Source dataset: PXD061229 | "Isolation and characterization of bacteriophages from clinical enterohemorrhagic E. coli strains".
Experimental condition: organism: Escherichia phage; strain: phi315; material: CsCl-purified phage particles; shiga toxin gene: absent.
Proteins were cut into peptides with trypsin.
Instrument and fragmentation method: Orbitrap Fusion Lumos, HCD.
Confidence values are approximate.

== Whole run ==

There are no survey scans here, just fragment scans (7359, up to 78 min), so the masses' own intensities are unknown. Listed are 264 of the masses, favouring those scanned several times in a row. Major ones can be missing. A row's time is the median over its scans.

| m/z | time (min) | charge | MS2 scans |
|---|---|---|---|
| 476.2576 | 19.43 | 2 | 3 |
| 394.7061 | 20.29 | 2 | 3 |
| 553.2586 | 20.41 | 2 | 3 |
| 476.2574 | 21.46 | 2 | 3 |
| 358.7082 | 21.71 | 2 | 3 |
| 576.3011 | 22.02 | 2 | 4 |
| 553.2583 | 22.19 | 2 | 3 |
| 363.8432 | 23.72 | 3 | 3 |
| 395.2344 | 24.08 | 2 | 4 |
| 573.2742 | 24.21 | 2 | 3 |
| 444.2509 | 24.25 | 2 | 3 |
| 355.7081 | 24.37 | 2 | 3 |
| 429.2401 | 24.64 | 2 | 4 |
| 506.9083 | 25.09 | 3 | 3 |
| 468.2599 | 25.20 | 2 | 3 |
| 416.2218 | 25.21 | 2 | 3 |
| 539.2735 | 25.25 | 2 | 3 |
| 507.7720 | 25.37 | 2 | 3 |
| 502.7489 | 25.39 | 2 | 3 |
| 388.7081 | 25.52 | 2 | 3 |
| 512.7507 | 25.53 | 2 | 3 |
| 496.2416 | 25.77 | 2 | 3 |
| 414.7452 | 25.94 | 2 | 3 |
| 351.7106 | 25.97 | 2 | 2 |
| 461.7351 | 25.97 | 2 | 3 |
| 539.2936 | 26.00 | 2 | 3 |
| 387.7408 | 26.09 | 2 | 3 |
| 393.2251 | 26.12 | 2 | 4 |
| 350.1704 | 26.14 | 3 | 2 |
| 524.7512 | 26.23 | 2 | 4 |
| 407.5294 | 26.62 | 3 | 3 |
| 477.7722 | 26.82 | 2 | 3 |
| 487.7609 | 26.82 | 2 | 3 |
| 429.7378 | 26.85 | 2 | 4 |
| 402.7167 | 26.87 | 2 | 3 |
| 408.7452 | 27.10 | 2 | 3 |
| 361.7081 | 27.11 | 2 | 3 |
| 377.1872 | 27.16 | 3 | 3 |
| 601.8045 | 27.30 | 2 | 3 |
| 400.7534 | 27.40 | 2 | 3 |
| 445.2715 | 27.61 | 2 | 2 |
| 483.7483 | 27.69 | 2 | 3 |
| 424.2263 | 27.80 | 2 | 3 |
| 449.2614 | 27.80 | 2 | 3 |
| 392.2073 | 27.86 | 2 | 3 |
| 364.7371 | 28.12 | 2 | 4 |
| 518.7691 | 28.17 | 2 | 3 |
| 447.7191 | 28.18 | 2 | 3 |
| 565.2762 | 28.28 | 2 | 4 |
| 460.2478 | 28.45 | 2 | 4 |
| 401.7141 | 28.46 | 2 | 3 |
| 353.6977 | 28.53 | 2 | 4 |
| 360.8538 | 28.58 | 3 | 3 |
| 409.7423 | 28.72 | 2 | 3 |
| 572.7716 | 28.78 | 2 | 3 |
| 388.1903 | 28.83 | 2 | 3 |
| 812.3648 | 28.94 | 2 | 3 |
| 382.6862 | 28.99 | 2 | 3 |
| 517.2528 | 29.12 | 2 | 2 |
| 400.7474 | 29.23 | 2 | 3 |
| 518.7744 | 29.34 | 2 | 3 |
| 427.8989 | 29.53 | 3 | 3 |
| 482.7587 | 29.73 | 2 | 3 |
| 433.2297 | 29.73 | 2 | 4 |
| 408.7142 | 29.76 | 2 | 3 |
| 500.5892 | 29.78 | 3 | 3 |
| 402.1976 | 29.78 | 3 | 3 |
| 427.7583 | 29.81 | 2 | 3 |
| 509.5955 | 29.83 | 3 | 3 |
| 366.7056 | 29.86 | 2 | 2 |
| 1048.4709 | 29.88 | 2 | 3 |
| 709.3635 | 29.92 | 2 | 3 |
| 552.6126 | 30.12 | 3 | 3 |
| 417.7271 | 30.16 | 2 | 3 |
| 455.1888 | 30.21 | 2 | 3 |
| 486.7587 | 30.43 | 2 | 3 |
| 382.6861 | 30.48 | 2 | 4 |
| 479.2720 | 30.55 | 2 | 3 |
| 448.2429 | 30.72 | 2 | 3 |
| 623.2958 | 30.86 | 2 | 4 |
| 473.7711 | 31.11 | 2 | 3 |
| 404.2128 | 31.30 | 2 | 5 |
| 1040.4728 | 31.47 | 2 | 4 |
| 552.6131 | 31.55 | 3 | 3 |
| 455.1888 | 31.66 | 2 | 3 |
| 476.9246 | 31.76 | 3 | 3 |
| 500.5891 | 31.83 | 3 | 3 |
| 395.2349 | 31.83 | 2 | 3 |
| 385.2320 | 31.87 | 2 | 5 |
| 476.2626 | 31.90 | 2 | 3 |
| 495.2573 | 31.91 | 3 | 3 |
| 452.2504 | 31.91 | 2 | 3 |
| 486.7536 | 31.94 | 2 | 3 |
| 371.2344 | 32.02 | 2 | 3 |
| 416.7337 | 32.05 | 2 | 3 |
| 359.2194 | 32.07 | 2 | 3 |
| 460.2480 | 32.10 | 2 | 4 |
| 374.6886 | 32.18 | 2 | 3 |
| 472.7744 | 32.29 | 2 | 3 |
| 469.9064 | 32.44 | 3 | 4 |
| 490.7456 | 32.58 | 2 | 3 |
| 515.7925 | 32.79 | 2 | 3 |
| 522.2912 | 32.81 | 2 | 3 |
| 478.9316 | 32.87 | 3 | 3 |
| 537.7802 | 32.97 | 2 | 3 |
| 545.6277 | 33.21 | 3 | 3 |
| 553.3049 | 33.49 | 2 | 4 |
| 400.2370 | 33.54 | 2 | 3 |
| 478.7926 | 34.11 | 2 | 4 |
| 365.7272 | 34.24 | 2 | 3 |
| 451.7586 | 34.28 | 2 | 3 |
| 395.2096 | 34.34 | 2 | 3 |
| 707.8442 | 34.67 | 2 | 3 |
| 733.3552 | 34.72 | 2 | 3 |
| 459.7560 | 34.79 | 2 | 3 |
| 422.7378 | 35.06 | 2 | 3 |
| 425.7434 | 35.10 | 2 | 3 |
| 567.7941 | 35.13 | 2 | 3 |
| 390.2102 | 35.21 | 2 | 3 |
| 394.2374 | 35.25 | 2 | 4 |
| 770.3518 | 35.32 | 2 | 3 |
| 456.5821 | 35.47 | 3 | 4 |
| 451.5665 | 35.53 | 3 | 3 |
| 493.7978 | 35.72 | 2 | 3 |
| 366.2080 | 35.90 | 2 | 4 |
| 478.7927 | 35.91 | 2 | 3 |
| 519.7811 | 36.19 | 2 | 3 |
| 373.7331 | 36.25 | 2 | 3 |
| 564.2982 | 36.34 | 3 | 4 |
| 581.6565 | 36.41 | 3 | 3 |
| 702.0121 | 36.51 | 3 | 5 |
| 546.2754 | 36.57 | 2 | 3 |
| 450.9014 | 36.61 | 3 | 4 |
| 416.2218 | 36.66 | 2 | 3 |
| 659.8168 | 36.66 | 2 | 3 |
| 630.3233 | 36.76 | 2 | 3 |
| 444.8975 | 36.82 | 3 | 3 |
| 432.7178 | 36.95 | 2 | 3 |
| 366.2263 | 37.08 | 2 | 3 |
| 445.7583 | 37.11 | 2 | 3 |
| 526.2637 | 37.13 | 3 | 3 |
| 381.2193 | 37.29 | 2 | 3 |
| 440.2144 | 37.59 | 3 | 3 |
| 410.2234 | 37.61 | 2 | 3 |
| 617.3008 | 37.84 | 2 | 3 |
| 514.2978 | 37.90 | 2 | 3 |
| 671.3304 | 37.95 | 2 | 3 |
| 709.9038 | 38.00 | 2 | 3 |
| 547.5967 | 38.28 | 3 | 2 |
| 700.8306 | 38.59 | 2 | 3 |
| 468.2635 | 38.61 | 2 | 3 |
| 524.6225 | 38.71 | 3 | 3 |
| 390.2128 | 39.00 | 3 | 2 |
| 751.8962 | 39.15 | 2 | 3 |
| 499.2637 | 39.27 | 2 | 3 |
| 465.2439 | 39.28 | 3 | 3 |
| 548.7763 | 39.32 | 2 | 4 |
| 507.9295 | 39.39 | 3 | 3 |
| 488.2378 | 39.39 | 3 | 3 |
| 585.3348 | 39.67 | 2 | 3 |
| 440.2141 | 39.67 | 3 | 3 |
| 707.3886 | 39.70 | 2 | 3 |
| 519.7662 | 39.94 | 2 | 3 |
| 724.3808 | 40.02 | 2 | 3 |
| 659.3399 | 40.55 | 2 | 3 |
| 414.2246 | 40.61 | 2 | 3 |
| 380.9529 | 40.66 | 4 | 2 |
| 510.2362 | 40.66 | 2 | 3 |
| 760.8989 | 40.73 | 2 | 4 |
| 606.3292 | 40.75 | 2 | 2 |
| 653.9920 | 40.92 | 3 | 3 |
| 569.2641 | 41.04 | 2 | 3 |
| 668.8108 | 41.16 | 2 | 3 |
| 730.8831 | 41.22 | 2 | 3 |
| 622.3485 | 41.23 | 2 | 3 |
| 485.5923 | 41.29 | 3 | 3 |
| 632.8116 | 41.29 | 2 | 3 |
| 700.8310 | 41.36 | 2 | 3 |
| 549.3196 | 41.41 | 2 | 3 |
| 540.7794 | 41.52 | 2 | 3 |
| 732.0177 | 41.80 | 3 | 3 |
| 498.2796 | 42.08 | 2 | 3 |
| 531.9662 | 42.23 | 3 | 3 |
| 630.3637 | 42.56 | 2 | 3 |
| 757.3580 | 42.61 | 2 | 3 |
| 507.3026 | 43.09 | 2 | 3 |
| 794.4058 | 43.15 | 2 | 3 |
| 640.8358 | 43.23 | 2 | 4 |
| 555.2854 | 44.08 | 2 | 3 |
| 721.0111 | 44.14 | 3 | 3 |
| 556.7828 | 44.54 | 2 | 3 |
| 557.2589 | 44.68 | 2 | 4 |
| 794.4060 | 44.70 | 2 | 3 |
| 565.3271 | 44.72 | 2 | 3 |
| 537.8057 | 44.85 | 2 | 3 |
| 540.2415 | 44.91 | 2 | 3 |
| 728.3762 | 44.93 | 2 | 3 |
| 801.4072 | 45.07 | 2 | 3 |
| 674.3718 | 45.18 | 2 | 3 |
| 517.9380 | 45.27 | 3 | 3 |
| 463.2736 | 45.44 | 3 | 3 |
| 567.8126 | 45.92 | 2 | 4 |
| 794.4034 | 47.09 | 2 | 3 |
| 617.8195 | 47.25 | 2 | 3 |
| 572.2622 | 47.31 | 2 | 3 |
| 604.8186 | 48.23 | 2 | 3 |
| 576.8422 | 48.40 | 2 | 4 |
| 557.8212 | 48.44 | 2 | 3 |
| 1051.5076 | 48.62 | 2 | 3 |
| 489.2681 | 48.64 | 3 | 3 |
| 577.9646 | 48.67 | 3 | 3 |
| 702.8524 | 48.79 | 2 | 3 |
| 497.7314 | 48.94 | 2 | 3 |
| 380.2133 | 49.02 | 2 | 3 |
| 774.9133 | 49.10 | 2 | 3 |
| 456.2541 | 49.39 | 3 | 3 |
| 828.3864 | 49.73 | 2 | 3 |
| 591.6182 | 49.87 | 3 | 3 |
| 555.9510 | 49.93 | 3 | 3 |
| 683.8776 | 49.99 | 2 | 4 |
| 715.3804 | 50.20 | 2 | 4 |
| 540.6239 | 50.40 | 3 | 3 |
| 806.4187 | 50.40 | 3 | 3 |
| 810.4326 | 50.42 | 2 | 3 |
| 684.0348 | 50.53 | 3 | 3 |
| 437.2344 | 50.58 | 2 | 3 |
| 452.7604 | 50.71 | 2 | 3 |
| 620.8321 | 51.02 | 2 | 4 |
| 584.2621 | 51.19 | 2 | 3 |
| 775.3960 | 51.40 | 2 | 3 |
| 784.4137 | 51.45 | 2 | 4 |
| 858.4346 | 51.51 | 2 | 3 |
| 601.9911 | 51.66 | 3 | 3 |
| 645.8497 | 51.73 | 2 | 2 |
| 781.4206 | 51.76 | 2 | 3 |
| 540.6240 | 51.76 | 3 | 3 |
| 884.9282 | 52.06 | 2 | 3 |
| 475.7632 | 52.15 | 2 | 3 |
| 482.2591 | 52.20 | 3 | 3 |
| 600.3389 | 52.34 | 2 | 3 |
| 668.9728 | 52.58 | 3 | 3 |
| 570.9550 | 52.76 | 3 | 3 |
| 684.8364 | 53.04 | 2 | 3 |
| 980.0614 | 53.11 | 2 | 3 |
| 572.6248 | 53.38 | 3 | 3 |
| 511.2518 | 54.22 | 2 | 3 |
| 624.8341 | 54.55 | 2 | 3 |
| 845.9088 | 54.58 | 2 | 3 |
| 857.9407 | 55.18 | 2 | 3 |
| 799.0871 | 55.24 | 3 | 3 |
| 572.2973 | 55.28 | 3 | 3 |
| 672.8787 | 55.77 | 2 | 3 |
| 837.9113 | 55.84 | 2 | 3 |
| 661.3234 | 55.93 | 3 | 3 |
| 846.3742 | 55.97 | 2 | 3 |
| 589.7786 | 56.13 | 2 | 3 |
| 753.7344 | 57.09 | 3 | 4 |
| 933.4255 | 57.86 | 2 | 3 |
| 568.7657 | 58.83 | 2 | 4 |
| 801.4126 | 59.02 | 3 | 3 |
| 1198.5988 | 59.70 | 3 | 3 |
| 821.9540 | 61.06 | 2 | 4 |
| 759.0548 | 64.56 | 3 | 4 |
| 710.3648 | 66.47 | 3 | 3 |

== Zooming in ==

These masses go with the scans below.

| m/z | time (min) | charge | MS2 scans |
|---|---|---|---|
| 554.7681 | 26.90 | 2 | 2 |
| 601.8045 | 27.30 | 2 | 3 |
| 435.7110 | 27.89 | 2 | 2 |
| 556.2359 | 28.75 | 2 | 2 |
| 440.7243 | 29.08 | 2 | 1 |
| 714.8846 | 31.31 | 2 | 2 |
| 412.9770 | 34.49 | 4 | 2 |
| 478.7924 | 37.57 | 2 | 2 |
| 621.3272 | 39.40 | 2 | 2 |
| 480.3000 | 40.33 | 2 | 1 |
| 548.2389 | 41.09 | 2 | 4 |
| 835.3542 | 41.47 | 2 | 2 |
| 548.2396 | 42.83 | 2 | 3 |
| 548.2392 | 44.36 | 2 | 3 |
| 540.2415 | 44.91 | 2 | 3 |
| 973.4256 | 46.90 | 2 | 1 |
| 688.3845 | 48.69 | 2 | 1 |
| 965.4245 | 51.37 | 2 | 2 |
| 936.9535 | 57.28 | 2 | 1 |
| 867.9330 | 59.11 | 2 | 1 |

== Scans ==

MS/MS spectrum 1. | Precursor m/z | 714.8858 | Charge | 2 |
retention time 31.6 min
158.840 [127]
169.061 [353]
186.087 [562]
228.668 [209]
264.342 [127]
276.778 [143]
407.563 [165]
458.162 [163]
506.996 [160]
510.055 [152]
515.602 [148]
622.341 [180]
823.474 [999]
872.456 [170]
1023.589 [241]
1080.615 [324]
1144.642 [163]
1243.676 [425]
Ranked matches:
1. GQYGTVGQGLHIAK | strong
Peak identities: 169.061 = b2-NH3, 186.087 = b2, 622.341 = y12 2+, 823.474 = y8, 1023.589 = y10, 1080.615 = y11, 1243.676 = y12

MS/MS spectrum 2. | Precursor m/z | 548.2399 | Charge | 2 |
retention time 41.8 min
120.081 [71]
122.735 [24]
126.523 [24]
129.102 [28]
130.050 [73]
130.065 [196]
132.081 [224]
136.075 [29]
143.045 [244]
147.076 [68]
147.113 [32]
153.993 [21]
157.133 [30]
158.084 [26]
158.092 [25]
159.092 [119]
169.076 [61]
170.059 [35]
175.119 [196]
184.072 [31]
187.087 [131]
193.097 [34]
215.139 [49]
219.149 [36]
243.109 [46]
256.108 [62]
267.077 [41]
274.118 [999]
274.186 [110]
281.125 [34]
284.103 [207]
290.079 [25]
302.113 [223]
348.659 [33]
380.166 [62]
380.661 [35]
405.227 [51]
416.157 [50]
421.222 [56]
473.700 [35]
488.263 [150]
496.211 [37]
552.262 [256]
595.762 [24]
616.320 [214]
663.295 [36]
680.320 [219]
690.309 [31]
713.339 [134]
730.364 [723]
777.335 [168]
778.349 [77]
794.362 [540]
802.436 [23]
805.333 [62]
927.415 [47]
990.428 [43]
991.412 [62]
Ranked matches:
1. DWNQM(ox)MVR | weak
2. DWNQMM(ox)VR | weak
Peak identities (best match): 158.092 = y1-NH3, 159.092 = immonium W, 175.119 = y1, 243.109 = internal NQ, 274.118 = a2, 274.186 = y2, 284.103 = b2-H2O, 302.113 = b2, 405.227 = y3, 416.157 = b3, 488.263 = y4-CH4SO, 552.262 = y4, 616.320 = y5-CH4SO, 663.295 = y5-NH3, 680.320 = y5, 730.364 = y6-CH4SO, 777.335 = y6-NH3, 794.362 = y6

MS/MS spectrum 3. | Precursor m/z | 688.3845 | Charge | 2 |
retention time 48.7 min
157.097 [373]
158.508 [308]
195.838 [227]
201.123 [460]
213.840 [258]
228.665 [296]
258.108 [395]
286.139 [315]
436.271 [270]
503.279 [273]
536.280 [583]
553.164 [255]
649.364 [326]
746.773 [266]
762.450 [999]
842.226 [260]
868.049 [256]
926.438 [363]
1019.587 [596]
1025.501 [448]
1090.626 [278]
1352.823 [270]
Ranked matches:
1. VGEASGILIGNFAK | strong
Peak identities: 157.097 = b2, 201.123 = y2-NH3, 258.108 = internal GEA, 286.139 = b3, 536.280 = y5, 649.364 = y6, 762.450 = y7, 1019.587 = y10, 1090.626 = y11

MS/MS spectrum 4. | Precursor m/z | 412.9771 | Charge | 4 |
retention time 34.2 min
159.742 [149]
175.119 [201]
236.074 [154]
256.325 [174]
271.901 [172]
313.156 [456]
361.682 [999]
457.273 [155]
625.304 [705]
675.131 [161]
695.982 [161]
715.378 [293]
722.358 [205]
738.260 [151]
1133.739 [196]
Ranked matches:
1. KIMINDVLPPTHDR | strong
Peak identities: 175.119 = y1, 313.156 = y5 2+, 361.682 = y6 2+, 625.304 = y5, 715.378 = b6, 722.358 = y6

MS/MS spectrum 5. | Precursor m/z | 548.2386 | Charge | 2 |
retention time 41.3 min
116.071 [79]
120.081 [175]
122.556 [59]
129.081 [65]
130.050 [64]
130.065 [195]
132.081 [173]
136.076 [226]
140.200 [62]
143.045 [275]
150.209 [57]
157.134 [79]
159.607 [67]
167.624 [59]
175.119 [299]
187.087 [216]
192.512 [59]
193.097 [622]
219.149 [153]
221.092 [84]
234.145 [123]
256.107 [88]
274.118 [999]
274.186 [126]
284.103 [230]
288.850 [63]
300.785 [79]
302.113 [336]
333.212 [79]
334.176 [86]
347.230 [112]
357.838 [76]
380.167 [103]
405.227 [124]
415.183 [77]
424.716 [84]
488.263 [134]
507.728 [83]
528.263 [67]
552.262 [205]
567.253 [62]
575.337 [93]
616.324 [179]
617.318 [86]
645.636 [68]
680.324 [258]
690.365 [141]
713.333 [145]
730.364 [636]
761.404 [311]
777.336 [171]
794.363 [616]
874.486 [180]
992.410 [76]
Ranked matches:
1. DWNQM(ox)MVR | strong
2. DWNQMM(ox)VR | very weak
Peak identities (best match): 175.119 = y1, 274.118 = a2, 274.186 = y2, 284.103 = b2-H2O, 302.113 = b2, 405.227 = y3, 488.263 = y4-CH4SO, 552.262 = y4, 616.324 = y5-CH4SO, 680.324 = y5, 730.364 = y6-CH4SO, 777.336 = y6-NH3, 794.363 = y6

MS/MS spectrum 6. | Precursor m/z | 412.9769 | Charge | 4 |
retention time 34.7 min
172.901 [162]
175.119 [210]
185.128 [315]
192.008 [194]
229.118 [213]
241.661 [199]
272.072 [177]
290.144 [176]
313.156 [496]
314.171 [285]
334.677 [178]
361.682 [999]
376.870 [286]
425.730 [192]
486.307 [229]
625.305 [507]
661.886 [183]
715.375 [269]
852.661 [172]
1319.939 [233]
The same precursor as scan 4. The peaks in common include that scan's b6, y1, y5, y5 2+ and y6 2+.
Ranked matches:
1. KIMINDVLPPTHDR | strong
Peak identities: 175.119 = y1, 290.144 = y2, 313.156 = y5 2+, 361.682 = y6 2+, 486.307 = b4, 625.305 = y5, 715.375 = b6

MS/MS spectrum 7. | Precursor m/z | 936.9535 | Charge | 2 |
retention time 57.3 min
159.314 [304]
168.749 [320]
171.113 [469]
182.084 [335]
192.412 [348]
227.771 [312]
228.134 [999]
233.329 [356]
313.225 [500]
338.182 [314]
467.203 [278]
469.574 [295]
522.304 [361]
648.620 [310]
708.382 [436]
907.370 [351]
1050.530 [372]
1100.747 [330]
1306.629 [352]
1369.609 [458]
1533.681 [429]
Ranked matches:
1. AVGLYDGM(ox)NLDWLAYR | strong
Peak identities: 171.113 = b2, 228.134 = b3, 338.182 = y2, 522.304 = y4, 708.382 = y5, 1050.530 = y8, 1369.609 = y11

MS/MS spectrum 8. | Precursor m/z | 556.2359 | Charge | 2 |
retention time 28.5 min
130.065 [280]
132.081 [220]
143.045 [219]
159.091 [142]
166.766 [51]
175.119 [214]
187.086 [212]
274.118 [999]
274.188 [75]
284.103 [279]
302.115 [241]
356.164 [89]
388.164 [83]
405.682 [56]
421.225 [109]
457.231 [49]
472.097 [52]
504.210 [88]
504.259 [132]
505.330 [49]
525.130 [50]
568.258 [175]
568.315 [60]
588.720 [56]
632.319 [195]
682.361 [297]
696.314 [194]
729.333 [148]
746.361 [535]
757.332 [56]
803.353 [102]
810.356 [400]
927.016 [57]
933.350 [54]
Relative to scan 5, this peptide measures about 15.99 Da heavier. Recurring here: that scan's b2, y1 and y2. Moved by the same mass: that scan's y3 to 421.225, y4 to 568.258, y5 to 696.314, y6 to 810.356.
Ranked matches:
1. DWNQM(ox)M(ox)VR | very strong
Peak identities: 159.091 = immonium W, 175.119 = y1, 274.118 = a2, 274.188 = y2, 284.103 = b2-H2O, 302.115 = b2, 388.164 = a3, 405.682 = y6 2+, 421.225 = y3, 504.259 = y4-CH4SO, 568.258 = y4, 632.319 = y5-CH4SO, 696.314 = y5, 746.361 = y6-CH4SO, 810.356 = y6

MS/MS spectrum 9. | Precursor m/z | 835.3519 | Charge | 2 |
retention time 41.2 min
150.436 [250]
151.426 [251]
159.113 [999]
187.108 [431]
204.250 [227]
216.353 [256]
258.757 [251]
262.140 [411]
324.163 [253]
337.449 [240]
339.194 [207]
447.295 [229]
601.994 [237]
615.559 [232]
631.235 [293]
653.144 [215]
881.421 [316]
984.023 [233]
Ranked matches:
1. SVAGEDDDGVNWYDK | weak
Peak identities: 159.113 = a2, 187.108 = b2, 262.140 = y2, 881.421 = y7

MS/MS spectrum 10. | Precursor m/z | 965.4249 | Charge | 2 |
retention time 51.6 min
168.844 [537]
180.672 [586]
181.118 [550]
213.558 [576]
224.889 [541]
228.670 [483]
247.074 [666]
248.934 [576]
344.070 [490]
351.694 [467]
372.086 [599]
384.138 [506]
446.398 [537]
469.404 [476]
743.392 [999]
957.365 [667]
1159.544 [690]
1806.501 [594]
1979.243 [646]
Ranked matches:
1. MDFEFTGEETPEQLEK | strong
Peak identities: 247.074 = b2, 743.392 = y6, 957.365 = b8, 1159.544 = y10

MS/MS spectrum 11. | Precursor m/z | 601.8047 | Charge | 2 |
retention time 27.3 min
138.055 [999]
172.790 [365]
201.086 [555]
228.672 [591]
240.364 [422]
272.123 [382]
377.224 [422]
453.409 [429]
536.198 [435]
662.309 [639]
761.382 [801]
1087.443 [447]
Ranked matches:
1. AEAAVVSAEEAR | strong
Peak identities: 201.086 = b2, 272.123 = b3, 662.309 = y6, 761.382 = y7

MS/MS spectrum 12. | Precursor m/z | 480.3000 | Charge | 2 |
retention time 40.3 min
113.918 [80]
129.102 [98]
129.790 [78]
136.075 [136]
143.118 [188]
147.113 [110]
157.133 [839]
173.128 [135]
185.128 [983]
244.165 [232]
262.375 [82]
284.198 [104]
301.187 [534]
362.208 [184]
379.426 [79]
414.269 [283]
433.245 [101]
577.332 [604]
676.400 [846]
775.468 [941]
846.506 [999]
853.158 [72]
Ranked matches:
1. IAVVYIGPK | very strong
Peak identities: 129.102 = y1-H2O, 136.075 = immonium Y, 147.113 = y1, 157.133 = a2, 185.128 = b2, 244.165 = y2, 284.198 = b3, 301.187 = y3, 362.208 = internal VVY, 414.269 = y4, 433.245 = internal AVVY, 577.332 = y5, 676.400 = y6, 775.468 = y7, 846.506 = y8

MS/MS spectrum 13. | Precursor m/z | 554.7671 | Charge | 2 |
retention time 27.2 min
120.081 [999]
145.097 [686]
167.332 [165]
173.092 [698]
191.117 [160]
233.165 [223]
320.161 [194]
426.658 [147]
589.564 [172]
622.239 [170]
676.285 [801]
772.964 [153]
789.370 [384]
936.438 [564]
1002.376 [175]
Ranked matches:
1. TAFIDENNGK | strong
Peak identities: 120.081 = immonium F, 145.097 = a2, 173.092 = b2, 320.161 = b3, 676.285 = y6, 789.370 = y7, 936.438 = y8

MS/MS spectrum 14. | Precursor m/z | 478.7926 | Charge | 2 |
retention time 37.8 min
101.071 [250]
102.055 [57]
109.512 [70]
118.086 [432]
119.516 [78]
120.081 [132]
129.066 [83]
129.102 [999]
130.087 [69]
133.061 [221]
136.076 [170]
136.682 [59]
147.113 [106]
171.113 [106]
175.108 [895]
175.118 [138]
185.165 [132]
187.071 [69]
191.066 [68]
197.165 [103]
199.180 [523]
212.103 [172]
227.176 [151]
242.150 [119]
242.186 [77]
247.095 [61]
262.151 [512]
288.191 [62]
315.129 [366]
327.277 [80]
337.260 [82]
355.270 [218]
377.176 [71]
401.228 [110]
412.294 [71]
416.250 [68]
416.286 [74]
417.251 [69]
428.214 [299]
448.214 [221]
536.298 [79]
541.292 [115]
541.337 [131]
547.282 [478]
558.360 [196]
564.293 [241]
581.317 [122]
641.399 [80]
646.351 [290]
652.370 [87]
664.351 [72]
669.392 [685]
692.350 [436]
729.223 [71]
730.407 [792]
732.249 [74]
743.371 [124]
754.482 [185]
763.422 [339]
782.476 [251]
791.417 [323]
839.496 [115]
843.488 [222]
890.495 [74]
Ranked matches:
1. KIIGEQLGV | very strong
Peak identities: 101.071 = immonium Q, 102.055 = immonium E, 118.086 = y1, 175.108 = y2, 242.186 = b2, 288.191 = y3, 315.129 = internal GEQ, 327.277 = a3, 337.260 = b3-H2O, 355.270 = b3, 412.294 = b4, 416.250 = y4, 428.214 = internal IGEQ, 541.337 = b5, 641.399 = a6, 652.370 = b6-NH3, 669.392 = b6, 754.482 = a7, 782.476 = b7, 839.496 = b8

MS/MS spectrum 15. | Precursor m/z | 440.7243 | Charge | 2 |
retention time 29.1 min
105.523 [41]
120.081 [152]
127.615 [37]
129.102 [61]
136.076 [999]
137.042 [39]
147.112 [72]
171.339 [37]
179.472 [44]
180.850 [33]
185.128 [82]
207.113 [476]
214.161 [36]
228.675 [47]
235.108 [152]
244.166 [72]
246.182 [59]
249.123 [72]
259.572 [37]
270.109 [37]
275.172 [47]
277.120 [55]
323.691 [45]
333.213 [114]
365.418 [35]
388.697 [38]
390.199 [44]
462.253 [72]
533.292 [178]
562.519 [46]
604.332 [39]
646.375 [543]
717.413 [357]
Ranked matches:
1. FEITDGAK | very weak
Peak identities: 120.081 = immonium F, 129.102 = y1-H2O, 147.112 = y1, 249.123 = a2, 275.172 = y3, 277.120 = b2, 390.199 = b3, 604.332 = y6

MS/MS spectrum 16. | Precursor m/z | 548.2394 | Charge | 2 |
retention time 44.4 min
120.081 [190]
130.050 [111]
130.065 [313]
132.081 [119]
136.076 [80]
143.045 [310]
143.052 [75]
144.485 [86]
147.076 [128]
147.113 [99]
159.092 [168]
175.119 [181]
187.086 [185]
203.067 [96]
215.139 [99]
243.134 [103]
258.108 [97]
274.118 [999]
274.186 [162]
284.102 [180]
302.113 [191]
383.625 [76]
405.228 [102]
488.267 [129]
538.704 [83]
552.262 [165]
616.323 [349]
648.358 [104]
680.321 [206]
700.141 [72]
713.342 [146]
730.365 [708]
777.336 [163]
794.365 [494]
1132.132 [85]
Same precursor as scan 5, but 3 min later. The peaks in common include that scan's b2, y1, y2, y3, y4, y5 and y6.
Ranked matches:
1. DWNQM(ox)MVR | strong
2. DWNQMM(ox)VR | very weak
Peak identities (best match): 159.092 = immonium W, 175.119 = y1, 274.118 = a2, 274.186 = y2, 284.102 = b2-H2O, 302.113 = b2, 405.228 = y3, 488.267 = y4-CH4SO, 552.262 = y4, 616.323 = y5-CH4SO, 680.321 = y5, 730.365 = y6-CH4SO, 777.336 = y6-NH3, 794.365 = y6

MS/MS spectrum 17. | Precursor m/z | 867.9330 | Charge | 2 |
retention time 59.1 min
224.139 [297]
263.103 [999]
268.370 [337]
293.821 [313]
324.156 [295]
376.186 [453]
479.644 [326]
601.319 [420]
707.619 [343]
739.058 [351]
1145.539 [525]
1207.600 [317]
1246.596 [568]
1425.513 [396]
Ranked matches:
1. DFLLTWEQTPDELK | strong
Peak identities: 263.103 = b2, 376.186 = b3, 601.319 = y5, 1145.539 = y9, 1246.596 = y10

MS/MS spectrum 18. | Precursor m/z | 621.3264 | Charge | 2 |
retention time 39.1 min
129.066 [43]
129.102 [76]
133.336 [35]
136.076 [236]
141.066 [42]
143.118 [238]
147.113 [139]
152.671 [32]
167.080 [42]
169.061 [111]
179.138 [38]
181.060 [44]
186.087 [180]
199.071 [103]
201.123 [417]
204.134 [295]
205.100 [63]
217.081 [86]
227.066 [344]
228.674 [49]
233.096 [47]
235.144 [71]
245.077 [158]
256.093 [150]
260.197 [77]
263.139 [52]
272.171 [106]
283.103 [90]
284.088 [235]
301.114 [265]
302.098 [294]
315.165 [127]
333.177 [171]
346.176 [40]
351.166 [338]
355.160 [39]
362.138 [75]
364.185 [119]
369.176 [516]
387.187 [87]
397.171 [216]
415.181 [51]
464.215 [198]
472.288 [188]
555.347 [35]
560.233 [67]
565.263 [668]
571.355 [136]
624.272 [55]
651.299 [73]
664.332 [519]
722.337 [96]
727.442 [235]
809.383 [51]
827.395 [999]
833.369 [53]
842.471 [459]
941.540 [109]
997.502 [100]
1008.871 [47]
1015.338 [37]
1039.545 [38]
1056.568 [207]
Ranked matches:
1. GQDVDGVVSLPR | very strong
Peak identities: 169.061 = b2-NH3, 186.087 = b2, 272.171 = y2, 283.103 = b3-H2O, 284.088 = b3-NH3, 301.114 = b3, 472.288 = y4, 571.355 = y5, 727.442 = y7, 842.471 = y8, 941.540 = y9, 1039.545 = y10-NH3, 1056.568 = y10

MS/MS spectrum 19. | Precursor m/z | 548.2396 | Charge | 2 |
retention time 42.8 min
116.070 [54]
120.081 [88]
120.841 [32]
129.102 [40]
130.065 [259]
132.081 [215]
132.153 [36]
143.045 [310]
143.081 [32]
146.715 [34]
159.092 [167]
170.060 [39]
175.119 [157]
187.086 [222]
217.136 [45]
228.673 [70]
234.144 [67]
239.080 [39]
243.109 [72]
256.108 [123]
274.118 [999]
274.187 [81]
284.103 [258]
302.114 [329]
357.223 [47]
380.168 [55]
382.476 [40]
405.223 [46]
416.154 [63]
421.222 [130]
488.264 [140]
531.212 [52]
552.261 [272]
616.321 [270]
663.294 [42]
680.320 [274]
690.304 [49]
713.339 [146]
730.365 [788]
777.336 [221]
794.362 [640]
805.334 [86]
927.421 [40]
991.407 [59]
The same precursor as scan 16, but 2 min earlier. A modification may sit on another residue here, which would move the fragments between the two sites. Shared peaks include scan 16's b2, y1, y2, y4, y5 and y6.
Ranked matches:
1. DWNQMM(ox)VR | moderate
2. DWNQM(ox)MVR | very weak
Peak identities (best match): 159.092 = immonium W, 175.119 = y1, 243.109 = internal NQ, 274.118 = a2, 274.187 = y2, 284.103 = b2-H2O, 302.114 = b2, 357.223 = y3-CH4SO, 416.154 = b3, 421.222 = y3, 488.264 = y4-CH4SO, 552.261 = y4, 616.321 = y5-CH4SO, 663.294 = y5-NH3, 680.320 = y5, 730.365 = y6-CH4SO, 777.336 = y6-NH3, 794.362 = y6

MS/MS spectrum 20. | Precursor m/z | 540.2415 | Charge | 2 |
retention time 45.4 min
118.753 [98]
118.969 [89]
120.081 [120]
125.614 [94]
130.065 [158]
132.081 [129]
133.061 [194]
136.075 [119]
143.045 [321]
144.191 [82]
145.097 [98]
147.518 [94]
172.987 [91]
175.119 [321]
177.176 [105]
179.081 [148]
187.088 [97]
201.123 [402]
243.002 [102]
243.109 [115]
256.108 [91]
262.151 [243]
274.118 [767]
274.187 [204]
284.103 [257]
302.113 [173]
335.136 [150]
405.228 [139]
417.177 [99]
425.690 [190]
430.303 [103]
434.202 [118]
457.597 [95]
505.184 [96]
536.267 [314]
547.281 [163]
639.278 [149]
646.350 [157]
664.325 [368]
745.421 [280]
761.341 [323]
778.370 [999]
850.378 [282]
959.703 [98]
Relative to scan 5, this peptide measures about 15.99 Da lighter. The peaks in common include that scan's b2, y1, y2 and y3. Shifted by that mass: that scan's y4 to 536.267, y5 to 664.325, y6 to 778.370.
Ranked matches:
1. DWNQMMVR | very strong
Peak identities: 175.119 = y1, 243.109 = internal NQ, 274.118 = a2, 274.187 = y2, 284.103 = b2-H2O, 302.113 = b2, 405.228 = y3, 536.267 = y4, 664.325 = y5, 761.341 = y6-NH3, 778.370 = y6

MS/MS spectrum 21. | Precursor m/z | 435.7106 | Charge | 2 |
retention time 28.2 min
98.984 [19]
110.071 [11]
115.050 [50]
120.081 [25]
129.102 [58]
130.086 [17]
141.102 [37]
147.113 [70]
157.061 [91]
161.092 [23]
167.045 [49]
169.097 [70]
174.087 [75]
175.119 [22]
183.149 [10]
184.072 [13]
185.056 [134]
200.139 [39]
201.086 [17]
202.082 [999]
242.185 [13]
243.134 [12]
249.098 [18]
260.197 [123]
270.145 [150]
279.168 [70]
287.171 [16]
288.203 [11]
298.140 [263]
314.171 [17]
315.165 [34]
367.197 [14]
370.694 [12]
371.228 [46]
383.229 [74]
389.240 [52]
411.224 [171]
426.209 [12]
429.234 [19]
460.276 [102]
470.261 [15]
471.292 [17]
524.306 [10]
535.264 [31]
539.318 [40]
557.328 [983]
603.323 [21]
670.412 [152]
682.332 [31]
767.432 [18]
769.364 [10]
Ranked matches:
1. TSFSC(cam)LR | weak
2. TSFSC(cam)IR | weak
Peak identities (best match): 120.081 = immonium F, 161.092 = a2, 175.119 = y1, 288.203 = y2, 535.264 = y4, 682.332 = y5, 769.364 = y6

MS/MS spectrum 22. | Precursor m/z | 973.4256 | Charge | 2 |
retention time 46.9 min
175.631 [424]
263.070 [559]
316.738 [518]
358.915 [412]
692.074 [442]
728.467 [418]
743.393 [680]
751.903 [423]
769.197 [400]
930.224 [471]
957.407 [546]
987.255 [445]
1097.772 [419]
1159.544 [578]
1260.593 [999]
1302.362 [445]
Relative to scan 10, this peptide measures about 16.00 Da heavier. Shared peaks include that scan's y6 and y10. Moved by the same mass: scan 10's b2 to 263.070.
Ranked matches:
1. M(ox)DFEFTGEETPEQLEK | strong
Peak identities: 263.070 = b2, 743.393 = y6, 1159.544 = y10, 1260.593 = y11

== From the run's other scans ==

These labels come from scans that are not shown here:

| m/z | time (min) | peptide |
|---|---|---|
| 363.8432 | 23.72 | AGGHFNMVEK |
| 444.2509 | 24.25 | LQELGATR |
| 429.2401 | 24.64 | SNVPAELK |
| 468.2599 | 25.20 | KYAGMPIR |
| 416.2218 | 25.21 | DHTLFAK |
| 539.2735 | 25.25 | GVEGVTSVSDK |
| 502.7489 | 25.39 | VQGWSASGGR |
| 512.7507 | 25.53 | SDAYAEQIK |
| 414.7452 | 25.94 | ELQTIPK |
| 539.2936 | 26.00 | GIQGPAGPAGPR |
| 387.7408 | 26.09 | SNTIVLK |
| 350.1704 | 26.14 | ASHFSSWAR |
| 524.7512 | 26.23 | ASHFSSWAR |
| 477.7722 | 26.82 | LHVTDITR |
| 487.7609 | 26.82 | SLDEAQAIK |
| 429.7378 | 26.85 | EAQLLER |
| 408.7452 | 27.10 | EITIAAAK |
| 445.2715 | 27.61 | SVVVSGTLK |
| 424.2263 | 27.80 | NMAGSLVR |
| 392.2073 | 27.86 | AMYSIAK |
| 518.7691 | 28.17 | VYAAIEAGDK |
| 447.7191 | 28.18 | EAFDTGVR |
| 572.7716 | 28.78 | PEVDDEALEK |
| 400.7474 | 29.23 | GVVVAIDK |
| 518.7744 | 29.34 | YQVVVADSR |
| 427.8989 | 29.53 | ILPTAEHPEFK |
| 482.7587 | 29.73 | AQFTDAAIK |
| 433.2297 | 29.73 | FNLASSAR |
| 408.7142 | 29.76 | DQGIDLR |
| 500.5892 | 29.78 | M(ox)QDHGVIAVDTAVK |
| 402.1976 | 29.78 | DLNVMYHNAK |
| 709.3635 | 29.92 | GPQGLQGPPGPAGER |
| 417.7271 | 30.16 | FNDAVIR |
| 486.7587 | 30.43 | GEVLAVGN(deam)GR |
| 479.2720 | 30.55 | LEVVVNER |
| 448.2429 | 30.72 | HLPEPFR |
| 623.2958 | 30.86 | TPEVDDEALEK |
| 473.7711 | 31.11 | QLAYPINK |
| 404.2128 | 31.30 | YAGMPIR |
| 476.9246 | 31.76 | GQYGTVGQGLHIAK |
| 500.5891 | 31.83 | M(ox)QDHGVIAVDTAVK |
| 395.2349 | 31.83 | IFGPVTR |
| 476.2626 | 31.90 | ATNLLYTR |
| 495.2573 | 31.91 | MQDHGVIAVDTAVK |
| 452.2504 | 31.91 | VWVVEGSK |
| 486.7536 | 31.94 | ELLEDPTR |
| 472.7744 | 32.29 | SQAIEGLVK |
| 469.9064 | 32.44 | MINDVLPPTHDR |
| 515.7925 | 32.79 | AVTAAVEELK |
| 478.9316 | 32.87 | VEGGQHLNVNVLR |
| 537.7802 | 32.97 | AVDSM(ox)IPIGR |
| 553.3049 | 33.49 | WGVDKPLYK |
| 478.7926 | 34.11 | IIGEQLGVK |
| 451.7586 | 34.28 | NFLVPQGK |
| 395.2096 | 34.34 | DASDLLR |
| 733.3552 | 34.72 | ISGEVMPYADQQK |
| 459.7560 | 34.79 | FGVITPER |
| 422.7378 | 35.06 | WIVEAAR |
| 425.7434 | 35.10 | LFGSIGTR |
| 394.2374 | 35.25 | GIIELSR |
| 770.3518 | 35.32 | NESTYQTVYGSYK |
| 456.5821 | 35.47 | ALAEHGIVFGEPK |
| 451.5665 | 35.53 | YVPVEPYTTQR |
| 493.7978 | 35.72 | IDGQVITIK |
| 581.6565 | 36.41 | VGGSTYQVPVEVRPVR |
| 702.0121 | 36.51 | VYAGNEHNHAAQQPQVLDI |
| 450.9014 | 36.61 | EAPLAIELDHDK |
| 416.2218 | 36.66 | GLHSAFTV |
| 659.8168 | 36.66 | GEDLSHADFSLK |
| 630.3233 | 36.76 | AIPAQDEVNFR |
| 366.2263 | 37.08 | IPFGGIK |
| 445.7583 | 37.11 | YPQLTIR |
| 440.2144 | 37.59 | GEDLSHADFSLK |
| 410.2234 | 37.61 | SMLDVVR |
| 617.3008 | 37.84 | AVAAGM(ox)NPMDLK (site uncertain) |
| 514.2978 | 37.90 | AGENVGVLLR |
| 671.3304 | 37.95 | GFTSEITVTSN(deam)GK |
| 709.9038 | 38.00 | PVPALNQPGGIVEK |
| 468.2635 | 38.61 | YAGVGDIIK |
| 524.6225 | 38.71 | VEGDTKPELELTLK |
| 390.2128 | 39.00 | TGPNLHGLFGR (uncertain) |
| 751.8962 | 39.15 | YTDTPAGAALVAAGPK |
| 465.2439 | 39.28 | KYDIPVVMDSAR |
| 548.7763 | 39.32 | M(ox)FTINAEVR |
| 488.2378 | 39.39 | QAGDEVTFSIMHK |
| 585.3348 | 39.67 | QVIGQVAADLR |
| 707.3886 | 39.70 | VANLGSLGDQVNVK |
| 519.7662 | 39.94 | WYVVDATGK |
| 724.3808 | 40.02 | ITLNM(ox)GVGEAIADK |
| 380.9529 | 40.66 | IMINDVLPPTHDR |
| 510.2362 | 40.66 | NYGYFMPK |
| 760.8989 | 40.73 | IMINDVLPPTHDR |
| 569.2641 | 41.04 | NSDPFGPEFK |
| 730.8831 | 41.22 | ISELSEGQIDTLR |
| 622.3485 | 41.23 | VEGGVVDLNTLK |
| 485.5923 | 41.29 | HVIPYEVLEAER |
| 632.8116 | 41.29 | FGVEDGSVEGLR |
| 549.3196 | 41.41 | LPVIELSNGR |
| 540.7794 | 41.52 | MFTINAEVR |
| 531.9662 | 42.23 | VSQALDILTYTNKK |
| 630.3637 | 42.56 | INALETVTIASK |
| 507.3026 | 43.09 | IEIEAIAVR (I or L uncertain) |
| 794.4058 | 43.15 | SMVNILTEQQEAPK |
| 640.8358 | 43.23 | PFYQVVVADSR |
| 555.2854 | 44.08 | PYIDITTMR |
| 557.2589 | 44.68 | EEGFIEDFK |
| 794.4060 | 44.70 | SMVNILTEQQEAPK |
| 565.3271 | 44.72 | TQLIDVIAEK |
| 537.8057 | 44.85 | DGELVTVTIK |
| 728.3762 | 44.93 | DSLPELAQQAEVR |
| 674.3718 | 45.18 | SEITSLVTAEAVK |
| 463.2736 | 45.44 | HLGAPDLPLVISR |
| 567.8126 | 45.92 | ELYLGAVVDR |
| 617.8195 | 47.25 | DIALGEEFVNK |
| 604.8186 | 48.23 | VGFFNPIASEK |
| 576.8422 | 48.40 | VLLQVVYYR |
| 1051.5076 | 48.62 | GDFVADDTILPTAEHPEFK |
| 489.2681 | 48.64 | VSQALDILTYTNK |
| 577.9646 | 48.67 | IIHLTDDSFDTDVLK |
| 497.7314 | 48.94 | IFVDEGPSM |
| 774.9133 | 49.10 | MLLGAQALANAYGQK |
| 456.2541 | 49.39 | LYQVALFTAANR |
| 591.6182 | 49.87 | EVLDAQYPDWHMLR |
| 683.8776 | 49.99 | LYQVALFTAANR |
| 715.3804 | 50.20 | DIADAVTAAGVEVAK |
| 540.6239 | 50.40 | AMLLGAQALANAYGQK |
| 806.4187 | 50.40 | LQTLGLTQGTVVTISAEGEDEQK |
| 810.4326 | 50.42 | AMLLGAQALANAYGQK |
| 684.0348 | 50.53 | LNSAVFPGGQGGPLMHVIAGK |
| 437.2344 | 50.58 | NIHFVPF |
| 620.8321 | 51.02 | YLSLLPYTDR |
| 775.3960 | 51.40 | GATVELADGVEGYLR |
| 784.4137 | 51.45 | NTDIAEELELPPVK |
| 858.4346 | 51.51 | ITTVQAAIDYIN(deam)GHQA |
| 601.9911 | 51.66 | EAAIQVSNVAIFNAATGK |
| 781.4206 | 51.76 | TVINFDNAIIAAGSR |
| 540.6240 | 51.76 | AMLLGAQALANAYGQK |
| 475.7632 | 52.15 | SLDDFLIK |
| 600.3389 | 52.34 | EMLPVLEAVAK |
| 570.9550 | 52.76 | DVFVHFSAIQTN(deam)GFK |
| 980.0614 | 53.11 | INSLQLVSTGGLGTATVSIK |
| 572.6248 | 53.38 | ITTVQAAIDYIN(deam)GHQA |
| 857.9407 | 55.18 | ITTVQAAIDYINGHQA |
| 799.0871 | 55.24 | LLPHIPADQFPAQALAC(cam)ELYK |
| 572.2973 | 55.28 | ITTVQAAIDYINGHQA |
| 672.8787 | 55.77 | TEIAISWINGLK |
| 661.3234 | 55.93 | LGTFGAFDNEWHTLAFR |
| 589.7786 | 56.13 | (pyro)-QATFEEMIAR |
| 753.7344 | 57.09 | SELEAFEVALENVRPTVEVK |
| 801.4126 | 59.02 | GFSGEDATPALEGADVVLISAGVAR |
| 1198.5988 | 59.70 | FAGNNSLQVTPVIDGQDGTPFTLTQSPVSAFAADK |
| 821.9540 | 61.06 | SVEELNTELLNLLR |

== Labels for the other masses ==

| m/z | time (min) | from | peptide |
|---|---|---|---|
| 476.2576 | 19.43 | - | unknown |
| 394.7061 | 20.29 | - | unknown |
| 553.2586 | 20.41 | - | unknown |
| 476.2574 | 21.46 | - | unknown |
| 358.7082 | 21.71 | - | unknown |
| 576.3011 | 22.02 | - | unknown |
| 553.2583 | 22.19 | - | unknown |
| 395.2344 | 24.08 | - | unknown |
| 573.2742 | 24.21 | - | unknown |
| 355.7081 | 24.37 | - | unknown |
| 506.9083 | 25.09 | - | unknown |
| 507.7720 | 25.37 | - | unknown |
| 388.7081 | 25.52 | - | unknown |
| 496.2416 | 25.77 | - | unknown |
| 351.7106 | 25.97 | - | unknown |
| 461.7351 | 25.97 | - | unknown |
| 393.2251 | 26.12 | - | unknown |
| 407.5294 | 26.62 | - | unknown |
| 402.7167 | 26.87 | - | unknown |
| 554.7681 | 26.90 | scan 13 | TAFIDENNGK |
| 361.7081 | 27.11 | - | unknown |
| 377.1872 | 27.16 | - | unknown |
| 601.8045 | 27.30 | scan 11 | AEAAVVSAEEAR |
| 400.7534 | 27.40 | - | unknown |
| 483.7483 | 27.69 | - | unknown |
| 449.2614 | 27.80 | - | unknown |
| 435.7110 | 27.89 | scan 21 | TSFSC(cam)LR (only a guess) |
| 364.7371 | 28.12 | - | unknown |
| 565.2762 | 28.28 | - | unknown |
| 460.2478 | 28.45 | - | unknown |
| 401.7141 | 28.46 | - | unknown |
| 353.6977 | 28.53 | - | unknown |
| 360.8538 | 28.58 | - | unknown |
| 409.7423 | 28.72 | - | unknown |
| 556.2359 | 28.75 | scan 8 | DWNQM(ox)M(ox)VR |
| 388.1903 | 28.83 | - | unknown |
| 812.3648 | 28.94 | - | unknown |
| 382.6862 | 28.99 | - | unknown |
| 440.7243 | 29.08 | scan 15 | FEITDGAK (only a guess) |
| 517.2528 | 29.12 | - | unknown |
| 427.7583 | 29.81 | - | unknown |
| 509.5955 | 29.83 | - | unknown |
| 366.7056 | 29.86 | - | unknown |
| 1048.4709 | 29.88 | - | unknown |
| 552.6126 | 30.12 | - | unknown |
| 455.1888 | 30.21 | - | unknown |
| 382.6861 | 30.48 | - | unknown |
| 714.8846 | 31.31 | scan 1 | GQYGTVGQGLHIAK |
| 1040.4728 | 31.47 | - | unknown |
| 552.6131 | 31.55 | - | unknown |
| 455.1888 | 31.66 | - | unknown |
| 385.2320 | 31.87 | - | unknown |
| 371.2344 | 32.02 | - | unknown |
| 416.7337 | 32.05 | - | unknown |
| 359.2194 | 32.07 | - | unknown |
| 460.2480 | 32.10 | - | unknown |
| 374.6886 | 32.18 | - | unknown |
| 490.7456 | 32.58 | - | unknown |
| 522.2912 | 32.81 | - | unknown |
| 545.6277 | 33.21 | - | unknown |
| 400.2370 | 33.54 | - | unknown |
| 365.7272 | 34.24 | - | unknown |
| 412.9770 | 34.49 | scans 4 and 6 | KIMINDVLPPTHDR |
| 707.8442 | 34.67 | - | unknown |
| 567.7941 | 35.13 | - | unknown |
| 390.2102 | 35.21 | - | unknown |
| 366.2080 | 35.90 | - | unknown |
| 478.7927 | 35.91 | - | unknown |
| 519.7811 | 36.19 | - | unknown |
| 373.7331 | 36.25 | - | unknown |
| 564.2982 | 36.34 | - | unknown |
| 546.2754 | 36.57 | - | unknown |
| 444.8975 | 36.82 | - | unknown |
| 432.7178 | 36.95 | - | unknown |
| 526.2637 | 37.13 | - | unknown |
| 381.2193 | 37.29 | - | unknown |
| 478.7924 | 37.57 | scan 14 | KIIGEQLGV |
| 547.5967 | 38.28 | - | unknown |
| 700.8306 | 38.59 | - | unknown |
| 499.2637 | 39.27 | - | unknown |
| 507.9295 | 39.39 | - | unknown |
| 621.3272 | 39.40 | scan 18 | GQDVDGVVSLPR |
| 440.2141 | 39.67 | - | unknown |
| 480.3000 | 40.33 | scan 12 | IAVVYIGPK |
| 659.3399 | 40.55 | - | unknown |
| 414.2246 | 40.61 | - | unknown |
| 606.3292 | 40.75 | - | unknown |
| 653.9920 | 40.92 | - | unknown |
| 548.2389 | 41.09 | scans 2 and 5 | DWNQM(ox)MVR (site uncertain) |
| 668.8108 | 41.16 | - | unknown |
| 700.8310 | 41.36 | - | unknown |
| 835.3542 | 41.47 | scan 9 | SVAGEDDDGVNWYDK (uncertain) |
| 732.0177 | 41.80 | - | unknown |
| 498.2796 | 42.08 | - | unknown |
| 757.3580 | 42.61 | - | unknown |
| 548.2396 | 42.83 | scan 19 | DWNQMM(ox)VR (site uncertain) |
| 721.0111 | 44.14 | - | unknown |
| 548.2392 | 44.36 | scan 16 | DWNQM(ox)MVR (site uncertain) |
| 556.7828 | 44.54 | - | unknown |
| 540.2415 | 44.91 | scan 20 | DWNQMMVR |
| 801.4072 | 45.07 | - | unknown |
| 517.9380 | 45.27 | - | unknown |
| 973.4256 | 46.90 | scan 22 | M(ox)DFEFTGEETPEQLEK |
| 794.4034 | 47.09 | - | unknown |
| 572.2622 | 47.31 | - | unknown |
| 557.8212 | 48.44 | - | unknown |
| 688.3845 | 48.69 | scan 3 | VGEASGILIGNFAK |
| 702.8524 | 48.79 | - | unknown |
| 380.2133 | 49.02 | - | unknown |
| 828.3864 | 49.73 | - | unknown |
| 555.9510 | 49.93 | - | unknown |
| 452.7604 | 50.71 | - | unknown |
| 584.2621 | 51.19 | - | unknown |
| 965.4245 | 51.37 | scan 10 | MDFEFTGEETPEQLEK |
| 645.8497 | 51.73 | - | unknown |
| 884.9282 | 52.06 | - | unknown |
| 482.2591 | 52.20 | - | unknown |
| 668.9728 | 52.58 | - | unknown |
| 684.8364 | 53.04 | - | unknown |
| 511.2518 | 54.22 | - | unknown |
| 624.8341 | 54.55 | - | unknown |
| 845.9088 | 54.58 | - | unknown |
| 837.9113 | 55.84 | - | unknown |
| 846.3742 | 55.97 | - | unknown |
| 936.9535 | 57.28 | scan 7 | AVGLYDGM(ox)NLDWLAYR |
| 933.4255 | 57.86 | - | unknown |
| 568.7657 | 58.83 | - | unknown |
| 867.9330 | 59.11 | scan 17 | DFLLTWEQTPDELK |
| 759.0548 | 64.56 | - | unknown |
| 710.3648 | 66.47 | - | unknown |